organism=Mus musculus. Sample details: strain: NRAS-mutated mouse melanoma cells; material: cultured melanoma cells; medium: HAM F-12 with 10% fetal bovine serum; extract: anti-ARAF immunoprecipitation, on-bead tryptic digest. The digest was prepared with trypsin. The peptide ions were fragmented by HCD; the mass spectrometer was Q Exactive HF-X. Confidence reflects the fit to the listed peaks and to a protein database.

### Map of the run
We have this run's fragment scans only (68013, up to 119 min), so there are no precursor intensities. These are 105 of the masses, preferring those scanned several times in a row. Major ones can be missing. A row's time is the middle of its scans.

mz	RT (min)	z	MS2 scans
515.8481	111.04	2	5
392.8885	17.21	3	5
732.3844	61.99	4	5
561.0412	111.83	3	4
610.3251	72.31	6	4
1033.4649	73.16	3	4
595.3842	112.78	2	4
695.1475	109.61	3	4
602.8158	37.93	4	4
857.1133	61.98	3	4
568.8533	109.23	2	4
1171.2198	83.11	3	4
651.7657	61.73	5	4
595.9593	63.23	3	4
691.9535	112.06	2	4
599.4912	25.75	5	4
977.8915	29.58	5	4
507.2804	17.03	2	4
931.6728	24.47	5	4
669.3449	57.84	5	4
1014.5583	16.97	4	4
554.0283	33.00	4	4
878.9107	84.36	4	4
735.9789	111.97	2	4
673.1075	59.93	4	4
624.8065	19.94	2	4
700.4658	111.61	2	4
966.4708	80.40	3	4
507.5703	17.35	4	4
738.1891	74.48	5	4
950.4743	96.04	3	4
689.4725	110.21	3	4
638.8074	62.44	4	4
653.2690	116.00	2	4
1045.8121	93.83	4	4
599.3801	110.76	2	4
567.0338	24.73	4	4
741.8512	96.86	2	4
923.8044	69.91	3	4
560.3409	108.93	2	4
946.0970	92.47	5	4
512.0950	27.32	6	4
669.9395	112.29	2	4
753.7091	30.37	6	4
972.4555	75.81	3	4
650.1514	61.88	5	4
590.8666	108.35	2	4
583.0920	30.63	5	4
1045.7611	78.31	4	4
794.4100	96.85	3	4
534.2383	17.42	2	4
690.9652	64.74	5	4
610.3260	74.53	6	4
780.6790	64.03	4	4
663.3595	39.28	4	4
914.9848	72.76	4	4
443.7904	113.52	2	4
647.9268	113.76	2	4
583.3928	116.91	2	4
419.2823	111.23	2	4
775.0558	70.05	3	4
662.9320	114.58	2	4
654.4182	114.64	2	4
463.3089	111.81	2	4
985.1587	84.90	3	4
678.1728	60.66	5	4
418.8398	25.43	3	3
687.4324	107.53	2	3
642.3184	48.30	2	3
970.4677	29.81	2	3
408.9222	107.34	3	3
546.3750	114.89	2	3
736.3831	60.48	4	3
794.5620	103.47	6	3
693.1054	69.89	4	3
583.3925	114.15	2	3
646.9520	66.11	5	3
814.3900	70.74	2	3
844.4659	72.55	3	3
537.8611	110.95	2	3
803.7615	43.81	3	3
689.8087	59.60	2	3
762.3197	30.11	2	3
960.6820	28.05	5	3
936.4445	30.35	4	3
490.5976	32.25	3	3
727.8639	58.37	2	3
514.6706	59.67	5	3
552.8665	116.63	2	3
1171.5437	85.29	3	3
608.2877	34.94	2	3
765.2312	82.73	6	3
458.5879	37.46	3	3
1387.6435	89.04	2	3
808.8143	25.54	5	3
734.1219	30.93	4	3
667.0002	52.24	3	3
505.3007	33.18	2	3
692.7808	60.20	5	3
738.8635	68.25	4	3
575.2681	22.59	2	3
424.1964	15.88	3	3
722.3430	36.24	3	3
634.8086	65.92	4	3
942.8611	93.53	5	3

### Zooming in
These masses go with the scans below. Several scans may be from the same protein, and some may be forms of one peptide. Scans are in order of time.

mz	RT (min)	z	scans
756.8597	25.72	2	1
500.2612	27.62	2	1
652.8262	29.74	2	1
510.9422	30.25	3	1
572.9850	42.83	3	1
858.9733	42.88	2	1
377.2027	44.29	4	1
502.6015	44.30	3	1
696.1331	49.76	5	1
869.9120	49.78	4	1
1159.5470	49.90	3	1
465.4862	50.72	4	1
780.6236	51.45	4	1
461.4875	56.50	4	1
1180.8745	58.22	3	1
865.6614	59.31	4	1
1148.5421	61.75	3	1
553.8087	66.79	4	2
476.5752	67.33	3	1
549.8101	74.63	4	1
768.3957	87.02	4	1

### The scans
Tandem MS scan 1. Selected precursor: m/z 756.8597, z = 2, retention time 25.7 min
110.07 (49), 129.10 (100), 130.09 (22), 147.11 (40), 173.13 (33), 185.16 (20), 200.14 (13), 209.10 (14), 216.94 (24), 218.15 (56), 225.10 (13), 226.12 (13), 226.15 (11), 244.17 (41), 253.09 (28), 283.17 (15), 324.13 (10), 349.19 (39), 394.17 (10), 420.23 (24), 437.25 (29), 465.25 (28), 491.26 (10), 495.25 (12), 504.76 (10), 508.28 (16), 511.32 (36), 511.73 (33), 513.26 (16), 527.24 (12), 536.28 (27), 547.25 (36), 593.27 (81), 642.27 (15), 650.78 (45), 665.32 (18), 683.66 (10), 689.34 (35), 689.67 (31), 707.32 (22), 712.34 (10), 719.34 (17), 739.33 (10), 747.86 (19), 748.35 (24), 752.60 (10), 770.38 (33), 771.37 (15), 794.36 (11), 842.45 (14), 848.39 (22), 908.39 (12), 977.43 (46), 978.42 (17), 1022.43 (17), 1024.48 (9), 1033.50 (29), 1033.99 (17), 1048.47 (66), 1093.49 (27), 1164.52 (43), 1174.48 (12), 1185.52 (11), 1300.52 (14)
Identified fragments:
H immonium: 110.07
y(1)-H2O+: 129.10
y(1)-NH3+: 130.09
y(1)+: 147.11
a(2)+: 185.16
y(2)-H2O+: 200.14
HA internal: 209.10
y(2)+: 218.15
DH-CO internal: 225.10
DH internal: 253.09
DHA internal: 324.13
y(3)+: 349.19
y(4)+: 420.23
b(4)+: 465.25
y(5)+: 491.26
b(9)++: 511.73
b(5)+: 536.28
b(10)++: 547.25
y(11)++: 593.27
y(12)-NH3++: 642.27
y(12)++: 650.78
b(6)+: 665.32
y(13)++: 707.32
y(7)+: 719.34
precursor-H2O++: 747.86
precursor-NH3++: 748.35
b(7)+: 794.36
y(8)+: 848.39
y(9)+: 977.43
y(10)+: 1048.47
b(10)+: 1093.49
b(11)+: 1164.52
y(11)+: 1185.52
Candidate peptides:
- VLDHAEENNAAMAK (0.99)

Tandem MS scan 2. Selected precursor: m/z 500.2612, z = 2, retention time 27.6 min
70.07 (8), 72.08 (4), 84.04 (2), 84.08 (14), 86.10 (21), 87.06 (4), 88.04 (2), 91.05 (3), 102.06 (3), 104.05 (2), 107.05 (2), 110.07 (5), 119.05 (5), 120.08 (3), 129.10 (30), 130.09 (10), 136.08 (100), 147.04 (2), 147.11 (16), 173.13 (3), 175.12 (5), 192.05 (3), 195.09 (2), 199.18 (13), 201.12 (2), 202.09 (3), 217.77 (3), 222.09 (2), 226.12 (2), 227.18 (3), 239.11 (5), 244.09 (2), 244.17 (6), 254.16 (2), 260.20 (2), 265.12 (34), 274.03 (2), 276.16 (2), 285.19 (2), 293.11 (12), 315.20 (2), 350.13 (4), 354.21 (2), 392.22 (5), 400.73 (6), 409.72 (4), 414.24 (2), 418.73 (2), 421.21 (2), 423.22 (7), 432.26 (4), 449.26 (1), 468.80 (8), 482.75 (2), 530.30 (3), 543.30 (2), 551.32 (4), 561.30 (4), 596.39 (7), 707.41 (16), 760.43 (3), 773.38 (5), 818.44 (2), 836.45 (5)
Identified fragments:
V immonium: 72.08
E-H2O immonium: 84.04
K-NH3 immonium: 84.08
E immonium: 102.06
F immonium: 120.08
y(1)-H2O+: 129.10
y(1)-NH3+: 130.09
Y immonium: 136.08
y(1)+: 147.11
a(2)+: 265.12
y(2)+: 276.16
GVK internal: 285.19
b(2)+: 293.11
b(3)+: 350.13
y(6)++: 354.21
y(7)-H2O++: 409.72
y(7)++: 418.73
y(3)+: 423.22
GVKF internal: 432.26
y(4)+: 551.32
y(6)+: 707.41
y(7)-H2O+: 818.44
y(7)+: 836.45
Candidate peptides:
- YEGVKFEK (0.99)

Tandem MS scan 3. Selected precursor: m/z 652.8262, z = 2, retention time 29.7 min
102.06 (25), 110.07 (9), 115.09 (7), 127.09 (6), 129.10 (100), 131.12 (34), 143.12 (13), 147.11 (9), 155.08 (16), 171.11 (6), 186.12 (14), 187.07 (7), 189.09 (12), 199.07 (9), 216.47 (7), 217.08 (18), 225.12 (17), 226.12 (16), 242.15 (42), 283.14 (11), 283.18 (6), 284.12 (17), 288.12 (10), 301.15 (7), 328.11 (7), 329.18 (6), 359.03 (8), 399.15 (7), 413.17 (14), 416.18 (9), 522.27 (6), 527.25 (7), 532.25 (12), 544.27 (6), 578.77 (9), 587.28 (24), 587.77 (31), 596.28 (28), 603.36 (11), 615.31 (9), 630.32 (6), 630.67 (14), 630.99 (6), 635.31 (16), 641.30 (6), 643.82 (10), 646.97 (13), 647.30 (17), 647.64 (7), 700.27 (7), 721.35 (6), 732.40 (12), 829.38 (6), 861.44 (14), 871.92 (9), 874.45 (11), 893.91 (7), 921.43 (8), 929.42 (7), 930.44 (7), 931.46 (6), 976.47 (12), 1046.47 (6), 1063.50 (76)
Identified fragments:
E immonium: 102.06
y(1)-H2O+: 129.10
y(1)+: 147.11
b(2)-NH3+: 225.12
b(2)+: 242.15
b(3)+: 329.18
y(9)++: 532.25
y(10)-H2O++: 587.28
y(10)-NH3++: 587.77
y(10)++: 596.28
y(5)+: 603.36
precursor-H2O++: 643.82
y(6)+: 732.40
y(7)+: 861.44
y(8)+: 976.47
y(9)-NH3+: 1046.47
y(9)+: 1063.50
Candidate peptides:
- IQSDEETQRAK (0.99)

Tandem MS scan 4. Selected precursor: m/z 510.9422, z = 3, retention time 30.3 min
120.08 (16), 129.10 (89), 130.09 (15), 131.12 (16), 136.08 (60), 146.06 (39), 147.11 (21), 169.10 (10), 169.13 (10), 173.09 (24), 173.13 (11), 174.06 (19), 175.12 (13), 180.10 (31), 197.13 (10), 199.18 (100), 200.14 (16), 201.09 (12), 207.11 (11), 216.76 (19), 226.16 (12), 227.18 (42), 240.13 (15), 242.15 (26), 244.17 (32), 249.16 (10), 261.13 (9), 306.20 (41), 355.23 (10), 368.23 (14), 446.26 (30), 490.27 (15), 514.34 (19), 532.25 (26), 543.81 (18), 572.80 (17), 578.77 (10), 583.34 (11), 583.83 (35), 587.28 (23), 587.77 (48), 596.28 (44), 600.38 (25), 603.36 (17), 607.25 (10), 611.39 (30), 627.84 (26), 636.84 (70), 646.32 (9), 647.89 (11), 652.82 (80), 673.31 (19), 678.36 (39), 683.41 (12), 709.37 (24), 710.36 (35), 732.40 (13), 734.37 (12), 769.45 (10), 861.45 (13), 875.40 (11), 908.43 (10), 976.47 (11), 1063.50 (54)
Relative to scan 3, this peptide measures about 226.17 Da heavier. Shared peaks include scan 3's y(1)+, y(5)+, y(6)+, y(7)+, y(8)+, y(9)+, y(9)++ and y(10)++.
Identified fragments:
y(1)-H2O+: 129.10
y(1)-NH3+: 130.09
y(1)+: 147.11
a(2)+: 199.18
y(2)-H2O+: 200.14
b(2)+: 227.18
LIQ internal: 355.23
y(9)++: 532.25
y(10)-H2O++: 587.28
y(10)-NH3++: 587.77
y(10)++: 596.28
y(5)+: 603.36
y(11)++: 652.82
y(12)++: 709.37
y(6)+: 732.40
y(7)+: 861.45
y(8)+: 976.47
y(9)+: 1063.50
Candidate peptides:
- ILIQSDEETQRAK (0.99)

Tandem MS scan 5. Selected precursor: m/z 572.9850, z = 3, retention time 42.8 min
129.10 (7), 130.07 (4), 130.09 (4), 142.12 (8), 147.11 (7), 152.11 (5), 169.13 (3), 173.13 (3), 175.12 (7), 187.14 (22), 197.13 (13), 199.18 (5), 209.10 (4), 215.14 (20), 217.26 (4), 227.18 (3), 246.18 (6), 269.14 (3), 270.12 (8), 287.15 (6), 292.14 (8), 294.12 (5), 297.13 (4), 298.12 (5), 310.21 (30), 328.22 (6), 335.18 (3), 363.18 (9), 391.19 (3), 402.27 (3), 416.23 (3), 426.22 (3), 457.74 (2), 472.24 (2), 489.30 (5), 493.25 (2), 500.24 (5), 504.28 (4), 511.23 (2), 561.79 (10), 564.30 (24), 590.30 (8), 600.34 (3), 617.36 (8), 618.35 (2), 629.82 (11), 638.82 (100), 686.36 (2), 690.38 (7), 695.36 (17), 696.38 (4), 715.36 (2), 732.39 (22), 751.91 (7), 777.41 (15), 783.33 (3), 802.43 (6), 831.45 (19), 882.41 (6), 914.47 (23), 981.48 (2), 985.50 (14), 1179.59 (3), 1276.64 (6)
Identified fragments:
y(1)+: 175.12
a(2)+: 187.14
b(2)-H2O+: 197.13
LL-CO internal: 199.18
HA internal: 209.10
b(2)+: 215.14
LL internal: 227.18
PGH internal: 292.14
b(3)-H2O+: 310.21
b(3)+: 328.22
PGHA internal: 363.18
y(3)+: 391.19
y(8)++: 457.74
y(9)++: 493.25
PGHAH internal: 500.24
y(4)+: 504.28
y(10)++: 561.79
y(11)++: 590.30
y(12)-H2O++: 629.82
y(12)++: 638.82
y(13)-H2O++: 686.36
y(6)+: 690.38
y(13)++: 695.36
y(14)++: 751.91
y(7)+: 777.41
y(15)++: 802.43
y(8)+: 914.47
y(9)+: 985.50
y(11)+: 1179.59
y(12)+: 1276.64
Candidate peptides:
- LTLLPGHAHSSVLSER (0.99)

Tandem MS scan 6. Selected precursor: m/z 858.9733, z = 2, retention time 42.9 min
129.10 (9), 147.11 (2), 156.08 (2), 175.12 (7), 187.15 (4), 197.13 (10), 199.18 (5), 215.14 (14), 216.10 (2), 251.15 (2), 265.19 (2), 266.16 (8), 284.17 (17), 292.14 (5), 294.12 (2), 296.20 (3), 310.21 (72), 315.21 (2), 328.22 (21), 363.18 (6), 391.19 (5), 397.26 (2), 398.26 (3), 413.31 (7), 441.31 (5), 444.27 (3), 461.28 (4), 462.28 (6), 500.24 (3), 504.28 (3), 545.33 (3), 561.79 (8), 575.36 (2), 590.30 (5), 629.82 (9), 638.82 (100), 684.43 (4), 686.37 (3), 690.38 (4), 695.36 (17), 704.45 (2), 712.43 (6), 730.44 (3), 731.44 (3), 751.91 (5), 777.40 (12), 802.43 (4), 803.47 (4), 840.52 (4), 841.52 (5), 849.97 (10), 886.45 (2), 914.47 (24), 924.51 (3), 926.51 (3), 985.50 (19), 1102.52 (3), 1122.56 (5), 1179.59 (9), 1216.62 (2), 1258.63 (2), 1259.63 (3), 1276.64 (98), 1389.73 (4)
Same neutral mass as scan 5, at another charge and at about the same time. Recurring here: that scan's y(10)++, y(11)+, y(11)++, y(12)+, y(12)++, y(13)++, y(14)++ and y(15)++.
Identified fragments:
y(1)+: 175.12
a(2)+: 187.15
b(2)-H2O+: 197.13
b(2)+: 215.14
PGH internal: 292.14
b(3)-H2O+: 310.21
b(3)+: 328.22
PGHA internal: 363.18
y(3)+: 391.19
a(4)+: 413.31
b(4)+: 441.31
y(4)+: 504.28
y(10)++: 561.79
y(11)++: 590.30
y(12)-H2O++: 629.82
y(12)++: 638.82
y(13)-H2O++: 686.37
y(6)+: 690.38
y(13)++: 695.36
y(14)++: 751.91
y(7)+: 777.40
y(15)++: 802.43
b(8)+: 803.47
precursor-H2O++: 849.97
y(8)+: 914.47
y(9)+: 985.50
y(10)+: 1122.56
y(11)+: 1179.59
y(12)-H2O+: 1258.63
y(12)-NH3+: 1259.63
y(12)+: 1276.64
y(13)+: 1389.73
Candidate peptides:
- LTLLPGHAHSSVLSER (0.99)

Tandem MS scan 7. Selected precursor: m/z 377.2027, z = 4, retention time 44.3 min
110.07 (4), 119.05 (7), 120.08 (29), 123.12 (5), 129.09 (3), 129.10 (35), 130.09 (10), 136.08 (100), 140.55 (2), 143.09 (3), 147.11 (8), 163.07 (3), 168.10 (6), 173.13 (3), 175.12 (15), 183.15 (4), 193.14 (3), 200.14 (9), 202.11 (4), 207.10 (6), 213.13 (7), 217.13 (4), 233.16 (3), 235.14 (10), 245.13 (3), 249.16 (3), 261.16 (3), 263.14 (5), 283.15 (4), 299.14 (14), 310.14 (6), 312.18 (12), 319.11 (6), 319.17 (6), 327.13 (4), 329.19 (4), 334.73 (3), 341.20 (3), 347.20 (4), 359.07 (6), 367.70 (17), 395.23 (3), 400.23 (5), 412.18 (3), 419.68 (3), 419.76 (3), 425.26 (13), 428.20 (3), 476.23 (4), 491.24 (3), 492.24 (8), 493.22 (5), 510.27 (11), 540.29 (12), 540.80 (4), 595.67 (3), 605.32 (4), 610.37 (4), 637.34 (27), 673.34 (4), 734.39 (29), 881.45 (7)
Identified fragments:
H immonium: 110.07
F immonium: 120.08
Y immonium: 136.08
y(1)+: 175.12
AK internal: 200.14
y(3)++: 213.13
a(2)+: 235.14
b(2)-H2O+: 245.13
b(2)+: 263.14
YY-CO internal: 299.14
PPD internal: 310.14
y(2)+: 312.18
y(5)++: 319.17
YY internal: 327.13
AKF internal: 347.20
y(6)++: 367.70
y(3)+: 425.26
YAKF internal: 510.27
y(4)+: 540.29
y(9)++: 540.80
y(5)+: 637.34
y(6)+: 734.39
y(7)+: 881.45
Candidate peptides:
- VYYAKFPPDIHR (0.99)

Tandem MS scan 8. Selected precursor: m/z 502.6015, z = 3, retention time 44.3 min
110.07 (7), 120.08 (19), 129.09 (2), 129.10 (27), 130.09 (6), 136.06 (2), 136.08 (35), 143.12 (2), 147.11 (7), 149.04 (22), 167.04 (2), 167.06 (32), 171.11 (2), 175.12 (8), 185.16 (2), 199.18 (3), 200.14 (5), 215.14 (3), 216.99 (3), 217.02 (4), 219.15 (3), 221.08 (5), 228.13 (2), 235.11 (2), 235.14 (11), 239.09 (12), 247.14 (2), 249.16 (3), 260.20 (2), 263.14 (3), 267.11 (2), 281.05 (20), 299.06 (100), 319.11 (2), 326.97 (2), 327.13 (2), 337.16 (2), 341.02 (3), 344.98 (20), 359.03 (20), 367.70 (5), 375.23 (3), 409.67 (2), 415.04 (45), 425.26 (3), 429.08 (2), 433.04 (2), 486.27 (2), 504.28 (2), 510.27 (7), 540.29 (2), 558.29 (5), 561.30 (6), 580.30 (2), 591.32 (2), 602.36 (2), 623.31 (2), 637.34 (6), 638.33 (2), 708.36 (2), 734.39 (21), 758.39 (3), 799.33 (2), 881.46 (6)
The same neutral mass as scan 7, at another charge and at about the same time. Shared peaks include that scan's b(2)+, y(1)+, y(3)+, y(4)+, y(5)+, y(6)+, y(6)++ and y(7)+.
Identified fragments:
H immonium: 110.07
F immonium: 120.08
Y immonium: 136.08
y(1)+: 175.12
a(2)+: 235.14
b(2)+: 263.14
y(6)++: 367.70
y(3)+: 425.26
YAKF internal: 510.27
y(4)+: 540.29
y(5)+: 637.34
y(6)+: 734.39
y(7)+: 881.46
Candidate peptides:
- VYYAKFPPDIHR (0.99)

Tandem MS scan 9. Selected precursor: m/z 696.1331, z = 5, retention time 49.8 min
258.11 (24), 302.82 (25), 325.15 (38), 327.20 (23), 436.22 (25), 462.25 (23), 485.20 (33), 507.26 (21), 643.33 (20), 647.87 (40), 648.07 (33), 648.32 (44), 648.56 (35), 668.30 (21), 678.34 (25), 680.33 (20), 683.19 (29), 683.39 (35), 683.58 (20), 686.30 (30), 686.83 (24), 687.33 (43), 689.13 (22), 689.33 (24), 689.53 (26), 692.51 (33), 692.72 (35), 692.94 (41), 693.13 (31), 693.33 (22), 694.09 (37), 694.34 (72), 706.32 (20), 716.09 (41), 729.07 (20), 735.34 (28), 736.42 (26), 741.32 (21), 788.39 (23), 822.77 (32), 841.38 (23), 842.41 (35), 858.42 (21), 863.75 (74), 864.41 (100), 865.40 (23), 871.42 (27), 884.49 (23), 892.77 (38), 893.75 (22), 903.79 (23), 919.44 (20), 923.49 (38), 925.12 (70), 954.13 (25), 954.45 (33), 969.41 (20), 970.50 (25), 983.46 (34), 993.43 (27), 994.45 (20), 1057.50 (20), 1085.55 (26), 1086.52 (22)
Identified fragments:
b(3)-NH3+: 325.15
y(4)+: 436.22
y(5)+: 507.26
b(7)-H2O+: 686.30
precursor-NH3^5: 692.72
y(13)-H2O++: 706.32
y(7)+: 735.34
y(21)+++: 788.39
y(23)+++: 863.75
y(24)+++: 892.77
y(25)+++: 925.12
y(26)+++: 954.13
y(9)+: 993.43
Candidate peptides:
- QVNSTSSPSPEHLLAEDRVLDHAEENNAAM(+15.99)AK (0.90)

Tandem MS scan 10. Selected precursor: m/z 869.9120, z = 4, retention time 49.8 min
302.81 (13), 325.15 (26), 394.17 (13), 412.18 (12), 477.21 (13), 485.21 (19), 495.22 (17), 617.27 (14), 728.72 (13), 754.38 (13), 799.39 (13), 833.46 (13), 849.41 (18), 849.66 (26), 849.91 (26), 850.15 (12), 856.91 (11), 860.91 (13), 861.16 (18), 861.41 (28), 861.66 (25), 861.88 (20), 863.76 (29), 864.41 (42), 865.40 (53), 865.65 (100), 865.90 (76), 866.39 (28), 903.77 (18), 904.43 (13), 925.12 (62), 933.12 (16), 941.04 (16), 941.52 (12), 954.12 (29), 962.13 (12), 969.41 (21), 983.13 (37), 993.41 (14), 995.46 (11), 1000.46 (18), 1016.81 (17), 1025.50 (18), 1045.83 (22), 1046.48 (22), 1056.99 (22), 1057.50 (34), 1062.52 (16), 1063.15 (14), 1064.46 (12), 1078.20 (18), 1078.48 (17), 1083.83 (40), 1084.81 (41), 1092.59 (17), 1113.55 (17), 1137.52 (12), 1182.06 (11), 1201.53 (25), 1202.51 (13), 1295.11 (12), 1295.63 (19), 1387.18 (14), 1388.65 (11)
The same neutral mass as scan 9, at another charge and at about the same time. The peaks in common include that scan's y(9)+, y(23)+++, y(25)+++ and y(26)+++.
Identified fragments:
b(3)-NH3+: 325.15
b(4)-NH3+: 412.18
b(12)-H2O++: 617.27
y(23)+++: 863.76
precursor-H2O++++: 865.40
precursor-NH3++++: 865.65
precursor-NH3++++ iso1: 865.90
y(25)+++: 925.12
y(26)+++: 954.12
y(27)+++: 983.13
y(9)+: 993.41
y(18)++: 1000.46
y(28)+++: 1016.81
y(29)+++: 1045.83
y(19)++: 1056.99
y(10)+: 1064.46
y(30)+++: 1083.83
y(20)++: 1113.55
y(21)++: 1182.06
y(11)+: 1201.53
y(23)++: 1295.11
y(25)++: 1387.18
Candidate peptides:
- QVNSTSSPSPEHLLAEDRVLDHAEENNAAM(+15.99)AK (0.90)

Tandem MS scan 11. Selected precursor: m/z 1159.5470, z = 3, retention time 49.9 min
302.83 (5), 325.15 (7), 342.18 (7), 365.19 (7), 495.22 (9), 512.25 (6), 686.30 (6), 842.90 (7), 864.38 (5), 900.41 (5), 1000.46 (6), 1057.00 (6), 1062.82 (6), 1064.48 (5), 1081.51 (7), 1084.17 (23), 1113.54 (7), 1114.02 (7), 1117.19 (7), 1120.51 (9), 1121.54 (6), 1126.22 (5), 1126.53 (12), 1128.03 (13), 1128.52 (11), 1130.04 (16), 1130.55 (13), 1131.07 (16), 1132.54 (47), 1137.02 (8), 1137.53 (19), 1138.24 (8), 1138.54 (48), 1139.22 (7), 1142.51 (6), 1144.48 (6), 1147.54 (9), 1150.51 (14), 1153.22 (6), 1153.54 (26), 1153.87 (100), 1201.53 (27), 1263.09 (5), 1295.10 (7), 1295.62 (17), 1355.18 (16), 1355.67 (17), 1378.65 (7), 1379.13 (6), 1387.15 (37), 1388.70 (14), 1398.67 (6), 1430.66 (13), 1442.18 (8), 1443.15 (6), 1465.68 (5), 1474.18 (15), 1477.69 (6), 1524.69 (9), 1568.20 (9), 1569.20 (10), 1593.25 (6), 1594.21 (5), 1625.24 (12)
Same neutral mass as scan 10, at another charge and at about the same time. Shared peaks include that scan's y(10)+, y(11)+, y(18)++, y(19)++, y(20)++ and y(23)++.
Identified fragments:
b(3)-NH3+: 325.15
b(3)+: 342.18
y(3)+: 365.19
b(5)-H2O+: 512.25
b(7)-H2O+: 686.30
y(15)++: 842.90
y(8)+: 864.38
y(16)++: 900.41
y(18)++: 1000.46
y(19)++: 1057.00
y(10)+: 1064.48
y(20)++: 1113.54
b(21)-NH3++: 1130.04
b(21)++: 1138.54
precursor-H2O+++: 1153.54
precursor-NH3+++: 1153.87
y(11)+: 1201.53
y(23)++: 1295.10
y(25)-NH3++: 1378.65
y(25)++: 1387.15
y(26)-CH4SO++: 1398.67
y(26)++: 1430.66
y(27)-CH4SO++: 1442.18
y(27)-NH3++: 1465.68
y(27)++: 1474.18
y(28)++: 1524.69
y(29)++: 1568.20
y(30)-CH4SO++: 1593.25
y(30)++: 1625.24
Candidate peptides:
- QVNSTSSPSPEHLLAEDRVLDHAEENNAAM(+15.99)AK (0.99)

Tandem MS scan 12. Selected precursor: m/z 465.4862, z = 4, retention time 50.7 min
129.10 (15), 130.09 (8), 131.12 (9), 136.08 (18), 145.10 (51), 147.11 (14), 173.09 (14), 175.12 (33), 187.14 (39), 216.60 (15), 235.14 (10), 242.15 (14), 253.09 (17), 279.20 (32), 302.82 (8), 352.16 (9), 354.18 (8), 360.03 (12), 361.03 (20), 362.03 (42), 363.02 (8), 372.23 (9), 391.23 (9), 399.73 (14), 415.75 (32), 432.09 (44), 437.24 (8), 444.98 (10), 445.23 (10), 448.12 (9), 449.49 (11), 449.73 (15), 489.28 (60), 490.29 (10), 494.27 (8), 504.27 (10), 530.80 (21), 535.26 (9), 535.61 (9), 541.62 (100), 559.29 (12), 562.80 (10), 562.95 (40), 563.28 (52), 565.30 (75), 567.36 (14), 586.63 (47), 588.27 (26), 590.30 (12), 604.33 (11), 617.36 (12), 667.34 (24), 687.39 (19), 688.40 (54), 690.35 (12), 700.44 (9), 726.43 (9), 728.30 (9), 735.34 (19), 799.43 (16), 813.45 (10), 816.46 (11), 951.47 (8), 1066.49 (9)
Identified fragments:
a(2)+: 145.10
b(2)+: 173.09
y(1)+: 175.12
y(4)++: 279.20
y(6)++: 372.23
y(7)++: 415.75
precursor-CH4SO++++: 449.49
precursor-CH4SO++++ iso1: 449.73
y(8)++: 489.28
y(9)-CH4SO++: 530.80
y(9)++: 562.80
y(14)+++: 562.95
y(14)+++ iso1: 563.28
y(15)+++: 586.63
b(6)+: 588.27
y(6)-NH3+: 726.43
b(7)+: 735.34
y(7)-NH3+: 813.45
Candidate peptides:
- TASRGDFM(+15.99)FSADRLIR (0.99)

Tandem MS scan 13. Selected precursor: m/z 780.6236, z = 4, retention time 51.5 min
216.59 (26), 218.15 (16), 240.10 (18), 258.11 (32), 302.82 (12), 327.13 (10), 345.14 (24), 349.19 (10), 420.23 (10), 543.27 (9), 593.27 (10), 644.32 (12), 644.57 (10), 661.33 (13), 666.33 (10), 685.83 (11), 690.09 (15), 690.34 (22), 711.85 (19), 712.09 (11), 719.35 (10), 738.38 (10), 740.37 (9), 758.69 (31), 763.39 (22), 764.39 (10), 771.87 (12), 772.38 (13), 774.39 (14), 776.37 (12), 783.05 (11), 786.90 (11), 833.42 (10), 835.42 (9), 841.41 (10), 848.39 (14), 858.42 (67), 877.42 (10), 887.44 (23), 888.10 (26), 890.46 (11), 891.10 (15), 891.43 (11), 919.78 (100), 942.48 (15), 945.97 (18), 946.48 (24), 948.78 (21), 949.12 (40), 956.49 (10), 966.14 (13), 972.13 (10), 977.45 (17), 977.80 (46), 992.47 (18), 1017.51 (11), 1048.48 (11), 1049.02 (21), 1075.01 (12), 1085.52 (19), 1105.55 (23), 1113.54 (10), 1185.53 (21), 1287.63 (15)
Relative to scan 1, the neutral mass is about 1606.76 Da heavier. Recurring here: that scan's y(3)+, y(4)+, y(7)+, y(8)+, y(9)+, y(10)+, y(11)+ and y(11)++.
Identified fragments:
y(2)+: 218.15
b(3)-H2O+: 258.11
b(4)-H2O+: 345.14
y(3)+: 349.19
y(4)+: 420.23
y(11)++: 593.27
PSPEHL internal: 661.33
y(26)++++: 711.85
y(7)+: 719.35
precursor-NH3++++: 776.37
y(21)+++: 783.05
y(8)+: 848.39
y(23)+++: 858.42
y(24)+++: 887.44
y(25)+++: 919.78
y(26)+++: 948.78
y(26)+++ iso1: 949.12
y(9)+: 977.45
y(27)+++: 977.80
y(18)++: 992.47
y(10)+: 1048.48
y(19)++: 1049.02
y(20)++: 1105.55
y(11)+: 1185.53
Candidate peptides:
- STSSPSPEHLLAEDRVLDHAEENNAAMAK (0.99)

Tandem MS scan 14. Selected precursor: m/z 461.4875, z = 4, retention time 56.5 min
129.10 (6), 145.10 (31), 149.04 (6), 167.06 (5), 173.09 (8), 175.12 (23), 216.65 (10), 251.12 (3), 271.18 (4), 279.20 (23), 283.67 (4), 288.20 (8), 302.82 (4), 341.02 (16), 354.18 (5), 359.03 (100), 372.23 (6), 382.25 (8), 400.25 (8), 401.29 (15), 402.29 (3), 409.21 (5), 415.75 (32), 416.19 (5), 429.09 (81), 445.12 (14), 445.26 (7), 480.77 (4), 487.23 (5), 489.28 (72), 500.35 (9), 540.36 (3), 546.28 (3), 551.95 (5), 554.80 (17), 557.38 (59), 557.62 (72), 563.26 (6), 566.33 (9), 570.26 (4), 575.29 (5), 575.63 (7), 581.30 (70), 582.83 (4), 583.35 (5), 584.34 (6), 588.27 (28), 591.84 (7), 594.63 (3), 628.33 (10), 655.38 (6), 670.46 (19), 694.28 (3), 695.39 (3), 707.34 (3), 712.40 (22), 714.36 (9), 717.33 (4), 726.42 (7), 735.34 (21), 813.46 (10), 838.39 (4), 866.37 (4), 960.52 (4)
Relative to scan 12, the neutral mass is about 15.99 Da lighter. The peaks in common include that scan's b(2)+, b(6)+, b(7)+, y(1)+, y(4)++, y(6)++, y(7)++ and y(8)++. Moved by the same mass, divided by the ion's charge: scan 12's y(9)++ to 554.80, y(14)+++ to 557.62, y(15)+++ to 581.30.
Identified fragments:
a(2)+: 145.10
b(2)+: 173.09
y(1)+: 175.12
y(2)-NH3+: 271.18
y(4)++: 279.20
y(2)+: 288.20
y(6)++: 372.23
y(3)+: 401.29
y(7)++: 415.75
SRGD internal: 416.19
y(8)-NH3++: 480.77
y(8)++: 489.28
y(4)-NH3+: 540.36
y(9)++: 554.80
y(14)+++: 557.62
y(15)+++: 581.30
b(6)+: 588.27
y(10)++: 628.33
y(5)-NH3+: 655.38
a(7)+: 707.34
y(12)++: 714.36
b(7)-H2O+: 717.33
y(6)-NH3+: 726.42
b(7)+: 735.34
y(7)-NH3+: 813.46
a(8)+: 838.39
b(8)+: 866.37
y(8)-NH3+: 960.52
Candidate peptides:
- TASRGDFMFSADRLIR (0.99)

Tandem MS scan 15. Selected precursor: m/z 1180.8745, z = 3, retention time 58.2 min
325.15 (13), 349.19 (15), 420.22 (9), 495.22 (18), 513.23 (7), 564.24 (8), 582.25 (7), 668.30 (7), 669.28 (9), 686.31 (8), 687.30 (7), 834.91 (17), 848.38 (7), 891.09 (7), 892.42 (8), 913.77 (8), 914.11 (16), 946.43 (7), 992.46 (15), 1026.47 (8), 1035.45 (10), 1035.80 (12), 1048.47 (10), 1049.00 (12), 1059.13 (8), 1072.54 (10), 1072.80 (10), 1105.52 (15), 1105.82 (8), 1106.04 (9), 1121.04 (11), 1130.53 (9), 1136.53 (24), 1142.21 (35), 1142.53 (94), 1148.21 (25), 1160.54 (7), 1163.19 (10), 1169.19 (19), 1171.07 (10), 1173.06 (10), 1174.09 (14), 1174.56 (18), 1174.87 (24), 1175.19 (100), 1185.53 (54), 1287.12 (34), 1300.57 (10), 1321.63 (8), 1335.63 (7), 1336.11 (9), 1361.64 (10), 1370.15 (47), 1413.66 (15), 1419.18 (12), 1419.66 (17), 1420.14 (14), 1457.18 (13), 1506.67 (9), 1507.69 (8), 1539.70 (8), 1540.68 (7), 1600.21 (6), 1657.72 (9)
Compared with scan 13, the neutral mass is about 421.14 Da heavier. Recurring here: scan 13's y(3)+, y(4)+, y(8)+, y(10)+, y(11)+, y(18)++ and y(19)++.
Identified fragments:
b(3)-NH3+: 325.15
y(3)+: 349.19
y(4)+: 420.22
b(5)-NH3+: 513.23
b(7)-H2O+: 686.31
b(7)-NH3+: 687.30
y(15)++: 834.91
y(8)+: 848.38
y(16)++: 892.42
y(18)++: 992.46
y(10)+: 1048.47
y(19)++: 1049.00
b(20)++: 1121.04
precursor-H3PO4+++: 1148.21
y(21)++: 1174.09
precursor-H2O+++: 1174.87
precursor-NH3+++: 1175.19
y(11)+: 1185.53
y(23)++: 1287.12
y(12)+: 1300.57
y(24)-H3PO4++: 1321.63
y(24)-H2O++: 1361.64
y(25)-H3PO4++: 1370.15
y(13)+: 1413.66
b(26)-H3PO4++: 1419.66
y(27)-H3PO4++: 1457.18
y(28)-H3PO4++: 1507.69
b(14)-H2O+: 1539.70
b(14)-NH3+: 1540.68
y(29)++: 1600.21
Candidate peptides:
- QVNSTSSPS(+79.97)PEHLLAEDRVLDHAEENNAAMAK (0.95)

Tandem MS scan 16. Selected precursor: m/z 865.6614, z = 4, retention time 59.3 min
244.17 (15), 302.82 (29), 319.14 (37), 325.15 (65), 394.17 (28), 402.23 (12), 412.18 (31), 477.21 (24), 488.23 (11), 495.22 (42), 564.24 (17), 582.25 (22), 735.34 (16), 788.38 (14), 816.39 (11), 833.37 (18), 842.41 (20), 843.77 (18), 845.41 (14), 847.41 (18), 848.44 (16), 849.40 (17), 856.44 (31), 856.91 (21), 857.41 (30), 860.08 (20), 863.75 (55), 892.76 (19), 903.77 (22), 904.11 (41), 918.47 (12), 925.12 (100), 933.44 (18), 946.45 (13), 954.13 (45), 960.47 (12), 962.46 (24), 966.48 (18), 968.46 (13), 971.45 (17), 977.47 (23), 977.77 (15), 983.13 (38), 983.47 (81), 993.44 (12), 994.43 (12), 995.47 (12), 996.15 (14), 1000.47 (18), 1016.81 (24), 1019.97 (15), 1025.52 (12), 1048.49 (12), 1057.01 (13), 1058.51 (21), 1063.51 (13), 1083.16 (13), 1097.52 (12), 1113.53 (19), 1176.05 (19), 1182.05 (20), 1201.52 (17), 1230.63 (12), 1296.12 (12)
Against scan 10, the neutral mass is about 17.00 Da lighter. The peaks in common include scan 10's y(19)++, y(20)++, y(21)++, y(23)+++, y(25)+++, y(26)+++, y(27)+++ and y(28)+++.
Identified fragments:
b(3)+: 325.15
b(4)-H2O+: 394.17
b(4)+: 412.18
y(13)+++: 477.21
b(5)-H2O+: 495.22
b(6)-H2O+: 582.25
y(7)+: 735.34
y(21)+++: 788.38
y(23)+++: 863.75
y(24)+++: 892.76
y(25)+++: 925.12
y(26)+++: 954.13
y(18)-CH4SO++: 968.46
y(27)+++: 983.13
y(27)+++ iso1: 983.47
y(9)+: 993.44
y(18)++: 1000.47
y(28)+++: 1016.81
y(19)-NH3++: 1048.49
y(19)++: 1057.01
b(20)-H2O++: 1063.51
y(20)++: 1113.53
y(21)++: 1182.05
y(11)+: 1201.52
Candidate peptides:
- (-17.03)-QVNSTSSPSPEHLLAEDRVLDHAEENNAAM(+15.99)AK (0.90)

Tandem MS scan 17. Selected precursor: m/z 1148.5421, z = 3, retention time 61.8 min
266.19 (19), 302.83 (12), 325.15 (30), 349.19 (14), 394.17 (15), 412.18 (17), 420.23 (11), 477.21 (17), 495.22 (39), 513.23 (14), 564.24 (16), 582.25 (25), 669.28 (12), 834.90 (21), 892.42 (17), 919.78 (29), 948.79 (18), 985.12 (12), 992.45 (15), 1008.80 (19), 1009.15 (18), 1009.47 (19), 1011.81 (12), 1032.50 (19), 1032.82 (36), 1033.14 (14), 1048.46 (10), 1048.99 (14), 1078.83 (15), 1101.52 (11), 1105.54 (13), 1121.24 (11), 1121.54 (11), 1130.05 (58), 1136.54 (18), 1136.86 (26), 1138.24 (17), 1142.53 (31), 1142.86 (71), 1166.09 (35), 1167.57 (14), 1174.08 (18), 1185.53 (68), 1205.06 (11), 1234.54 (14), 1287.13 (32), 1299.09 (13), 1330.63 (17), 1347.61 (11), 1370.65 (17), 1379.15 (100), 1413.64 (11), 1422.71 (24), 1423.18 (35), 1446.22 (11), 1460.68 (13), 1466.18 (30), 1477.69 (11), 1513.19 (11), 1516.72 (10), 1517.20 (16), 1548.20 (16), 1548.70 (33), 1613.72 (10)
Against scan 16, this peptide measures about 16.01 Da lighter. The peaks in common include scan 16's b(3)+ and b(4)+. Moved by the same mass, divided by the ion's charge: that scan's y(11)+ to 1185.53, y(18)++ to 992.45, y(19)++ to 1048.99, y(20)++ to 1105.54.
Identified fragments:
b(3)+: 325.15
y(3)+: 349.19
b(4)-H2O+: 394.17
b(4)+: 412.18
y(4)+: 420.23
b(5)-H2O+: 495.22
b(5)+: 513.23
b(6)-H2O+: 582.25
b(7)-H2O+: 669.28
y(15)++: 834.90
y(16)++: 892.42
y(18)++: 992.45
y(10)+: 1048.46
y(19)++: 1048.99
y(20)++: 1105.54
b(21)-NH3++: 1121.54
b(21)++: 1130.05
precursor-H2O+++: 1142.53
precursor-NH3+++: 1142.86
y(21)++: 1174.08
y(11)+: 1185.53
b(12)+: 1234.54
y(23)++: 1287.13
y(24)++: 1330.63
b(13)+: 1347.61
y(25)-NH3++: 1370.65
y(25)++: 1379.15
y(13)+: 1413.64
y(26)++: 1422.71
b(14)+: 1460.68
y(27)++: 1466.18
y(28)++: 1516.72
b(29)++: 1548.20
b(29)++ iso1: 1548.70
b(30)++: 1613.72
Candidate peptides:
- (-17.03)-QVNSTSSPSPEHLLAEDRVLDHAEENNAAMAK (0.99)

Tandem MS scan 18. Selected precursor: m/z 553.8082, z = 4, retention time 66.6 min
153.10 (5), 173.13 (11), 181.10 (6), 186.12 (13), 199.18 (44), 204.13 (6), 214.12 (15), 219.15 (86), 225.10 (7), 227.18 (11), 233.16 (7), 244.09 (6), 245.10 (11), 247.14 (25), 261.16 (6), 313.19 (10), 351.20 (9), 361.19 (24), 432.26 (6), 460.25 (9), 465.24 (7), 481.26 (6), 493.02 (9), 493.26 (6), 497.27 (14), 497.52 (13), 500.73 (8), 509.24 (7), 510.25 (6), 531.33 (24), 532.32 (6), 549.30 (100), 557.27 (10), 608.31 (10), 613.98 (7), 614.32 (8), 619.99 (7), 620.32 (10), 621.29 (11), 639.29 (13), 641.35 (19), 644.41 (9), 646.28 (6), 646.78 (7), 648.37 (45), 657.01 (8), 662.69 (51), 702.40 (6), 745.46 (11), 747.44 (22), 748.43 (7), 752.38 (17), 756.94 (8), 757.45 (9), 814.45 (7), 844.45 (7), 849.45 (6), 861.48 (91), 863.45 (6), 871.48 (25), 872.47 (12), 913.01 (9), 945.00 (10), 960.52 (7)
Identified fragments:
a(2)+: 199.18
b(2)+: 227.18
y(16)++++: 497.27
y(16)++++ iso1: 497.52
y(4)+: 531.33
b(9)++: 549.30
y(5)+: 644.41
y(16)+++: 662.69
y(6)+: 745.46
y(12)-NH3++: 748.43
y(12)++: 756.94
y(12)++ iso1: 757.45
y(13)++: 814.45
y(14)++: 871.48
y(15)++: 945.00
Candidate peptides:
- LLPM(+15.99)NDQIRELQTIIRDK (0.99)
Apparently also in the isolation window: FVNVVPTFGK [z=2] - y(2)+ 204.13, b(2)+ 247.14, y(3)+ 351.20, b(3)+ 361.19, b(4)+ 460.25, y(6)+ 648.37, y(7)+ 747.44, y(8)+ 861.48

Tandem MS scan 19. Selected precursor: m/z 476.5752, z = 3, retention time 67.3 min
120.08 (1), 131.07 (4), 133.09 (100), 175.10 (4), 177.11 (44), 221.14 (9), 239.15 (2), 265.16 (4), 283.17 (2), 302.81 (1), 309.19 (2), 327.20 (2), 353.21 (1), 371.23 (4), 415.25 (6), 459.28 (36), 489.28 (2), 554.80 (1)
Identified fragments:
F immonium: 120.08
y(8)++: 489.28
y(9)++: 554.80
Candidate peptides:
- GDFMFSADRLIR (0.60)

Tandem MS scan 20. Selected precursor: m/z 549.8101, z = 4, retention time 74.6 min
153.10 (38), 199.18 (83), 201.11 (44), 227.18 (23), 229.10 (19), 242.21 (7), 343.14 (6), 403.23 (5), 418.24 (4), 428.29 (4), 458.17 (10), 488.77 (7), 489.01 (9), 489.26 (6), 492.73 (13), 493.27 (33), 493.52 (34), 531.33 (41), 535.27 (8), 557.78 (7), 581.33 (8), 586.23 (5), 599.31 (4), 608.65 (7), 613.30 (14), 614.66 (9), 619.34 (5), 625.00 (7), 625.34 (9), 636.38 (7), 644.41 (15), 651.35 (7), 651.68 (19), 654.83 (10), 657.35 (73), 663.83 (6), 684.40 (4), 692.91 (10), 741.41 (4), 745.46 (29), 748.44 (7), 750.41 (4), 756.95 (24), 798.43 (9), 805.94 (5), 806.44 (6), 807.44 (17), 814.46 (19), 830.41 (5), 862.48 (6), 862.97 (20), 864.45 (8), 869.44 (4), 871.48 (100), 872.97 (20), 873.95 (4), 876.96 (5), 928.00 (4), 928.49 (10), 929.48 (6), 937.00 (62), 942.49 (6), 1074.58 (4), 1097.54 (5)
Relative to scan 18, this peptide measures about 15.99 Da lighter. Shared peaks include scan 18's b(2)+, y(4)+, y(5)+, y(6)+, y(12)++, y(13)++ and y(14)++. Moved by the same mass, divided by the ion's charge: scan 18's y(15)++ to 937.00, y(16)+++ to 657.35, y(16)++++ to 493.27.
Identified fragments:
a(2)+: 199.18
PM-CO internal: 201.11
b(2)+: 227.18
PM internal: 229.10
PMN internal: 343.14
y(3)+: 418.24
PMND internal: 458.17
y(16)++++: 493.27
y(16)++++ iso1: 493.52
y(4)+: 531.33
y(14)+++: 581.33
PMNDQ internal: 586.23
y(15)+++: 625.00
y(15)+++ iso1: 625.34
y(10)++: 636.38
y(5)+: 644.41
y(16)+++: 657.35
y(11)-NH3++: 684.40
y(11)++: 692.91
y(6)+: 745.46
y(12)-NH3++: 748.44
y(12)++: 756.95
y(13)-NH3++: 805.94
y(13)++: 814.46
y(14)-H2O++: 862.48
y(14)-NH3++: 862.97
y(14)++: 871.48
y(15)-H2O++: 928.00
y(15)-NH3++: 928.49
y(15)++: 937.00
Candidate peptides:
- LLPMNDQIRELQTIIRDK (0.99)

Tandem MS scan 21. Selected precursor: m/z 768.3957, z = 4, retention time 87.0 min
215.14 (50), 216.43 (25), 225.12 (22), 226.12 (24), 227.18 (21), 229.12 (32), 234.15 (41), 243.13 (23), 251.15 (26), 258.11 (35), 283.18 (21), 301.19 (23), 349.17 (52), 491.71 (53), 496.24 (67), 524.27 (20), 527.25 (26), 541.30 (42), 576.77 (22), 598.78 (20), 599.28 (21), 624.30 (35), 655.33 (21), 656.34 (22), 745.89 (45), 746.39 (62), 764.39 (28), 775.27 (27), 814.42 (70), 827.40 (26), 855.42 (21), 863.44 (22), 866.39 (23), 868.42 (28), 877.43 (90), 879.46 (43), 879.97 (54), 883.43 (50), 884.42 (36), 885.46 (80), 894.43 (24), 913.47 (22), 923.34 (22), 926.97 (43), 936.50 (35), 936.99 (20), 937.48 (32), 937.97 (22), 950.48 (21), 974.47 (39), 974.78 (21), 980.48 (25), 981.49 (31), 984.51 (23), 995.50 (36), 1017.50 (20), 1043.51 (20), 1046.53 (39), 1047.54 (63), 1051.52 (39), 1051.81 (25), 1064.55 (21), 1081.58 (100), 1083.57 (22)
Identified fragments:
y(10)++: 541.30
y(7)+: 814.42
y(8)-NH3+: 868.42
y(8)+: 885.46
y(9)+: 984.51
b(17)++: 995.50
y(10)-NH3+: 1064.55
y(10)+: 1081.58
Candidate peptides:
- SIIQEFPEITILTTEVHPVAPTHFGQK with a potassium ion in place of a proton (+37.956 Da) (unlocalised) (0.40)

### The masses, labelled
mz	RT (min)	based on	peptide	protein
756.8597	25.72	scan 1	VLDHAEENNAAMAK	Uprt
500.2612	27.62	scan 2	YEGVKFEK	Uprt
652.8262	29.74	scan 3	IQSDEETQRAK	Uprt
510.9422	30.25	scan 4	ILIQSDEETQRAK	Uprt
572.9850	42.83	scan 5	LTLLPGHAHSSVLSER	Uprt
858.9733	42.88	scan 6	LTLLPGHAHSSVLSER	Uprt
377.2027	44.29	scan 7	VYYAKFPPDIHR	Uprt
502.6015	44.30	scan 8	VYYAKFPPDIHR	Uprt
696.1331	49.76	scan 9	QVNSTSSPSPEHLLAEDRVLDHAEENNAAM(+15.99)AK	Uprt
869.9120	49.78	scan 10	QVNSTSSPSPEHLLAEDRVLDHAEENNAAM(+15.99)AK	Uprt
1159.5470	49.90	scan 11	QVNSTSSPSPEHLLAEDRVLDHAEENNAAM(+15.99)AK	Uprt
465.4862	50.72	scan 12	TASRGDFM(+15.99)FSADRLIR	Uprt
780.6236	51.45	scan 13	STSSPSPEHLLAEDRVLDHAEENNAAMAK	Uprt
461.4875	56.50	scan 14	TASRGDFMFSADRLIR	Uprt
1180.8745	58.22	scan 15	QVNSTSSPS(+79.97)PEHLLAEDRVLDHAEENNAAMAK	Uprt
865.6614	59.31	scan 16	(-17.03)-QVNSTSSPSPEHLLAEDRVLDHAEENNAAM(+15.99)AK	Uprt
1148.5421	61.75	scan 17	(-17.03)-QVNSTSSPSPEHLLAEDRVLDHAEENNAAMAK	Uprt
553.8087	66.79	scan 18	LLPM(+15.99)NDQIRELQTIIRDK	Uprt
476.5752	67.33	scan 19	GDFMFSADRLIR (uncertain)	Uprt, if the peptide is right
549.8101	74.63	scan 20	LLPMNDQIRELQTIIRDK	Uprt
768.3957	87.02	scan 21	SIIQEFPEITILTTEVHPVAPTHFGQK and a potassium ion in place of a proton (+37.956 Da), position not fixed by the fragments (only a guess)	Uprt, if the peptide is right

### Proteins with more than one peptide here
- Scans 1, 2, 3, 4, 5, 6, 7, 8, 9, 10, 11, 12, 13, 14, 15, 16, 17, 18 and 20: 10 peptides of Uracil phosphoribosyltransferase homolog (Uprt, B1AVZ0). These scans cover residues 17-64, 113-146, 171-178 and 208-232 of its 310 residues. Scans 19 and 21 may belong here too.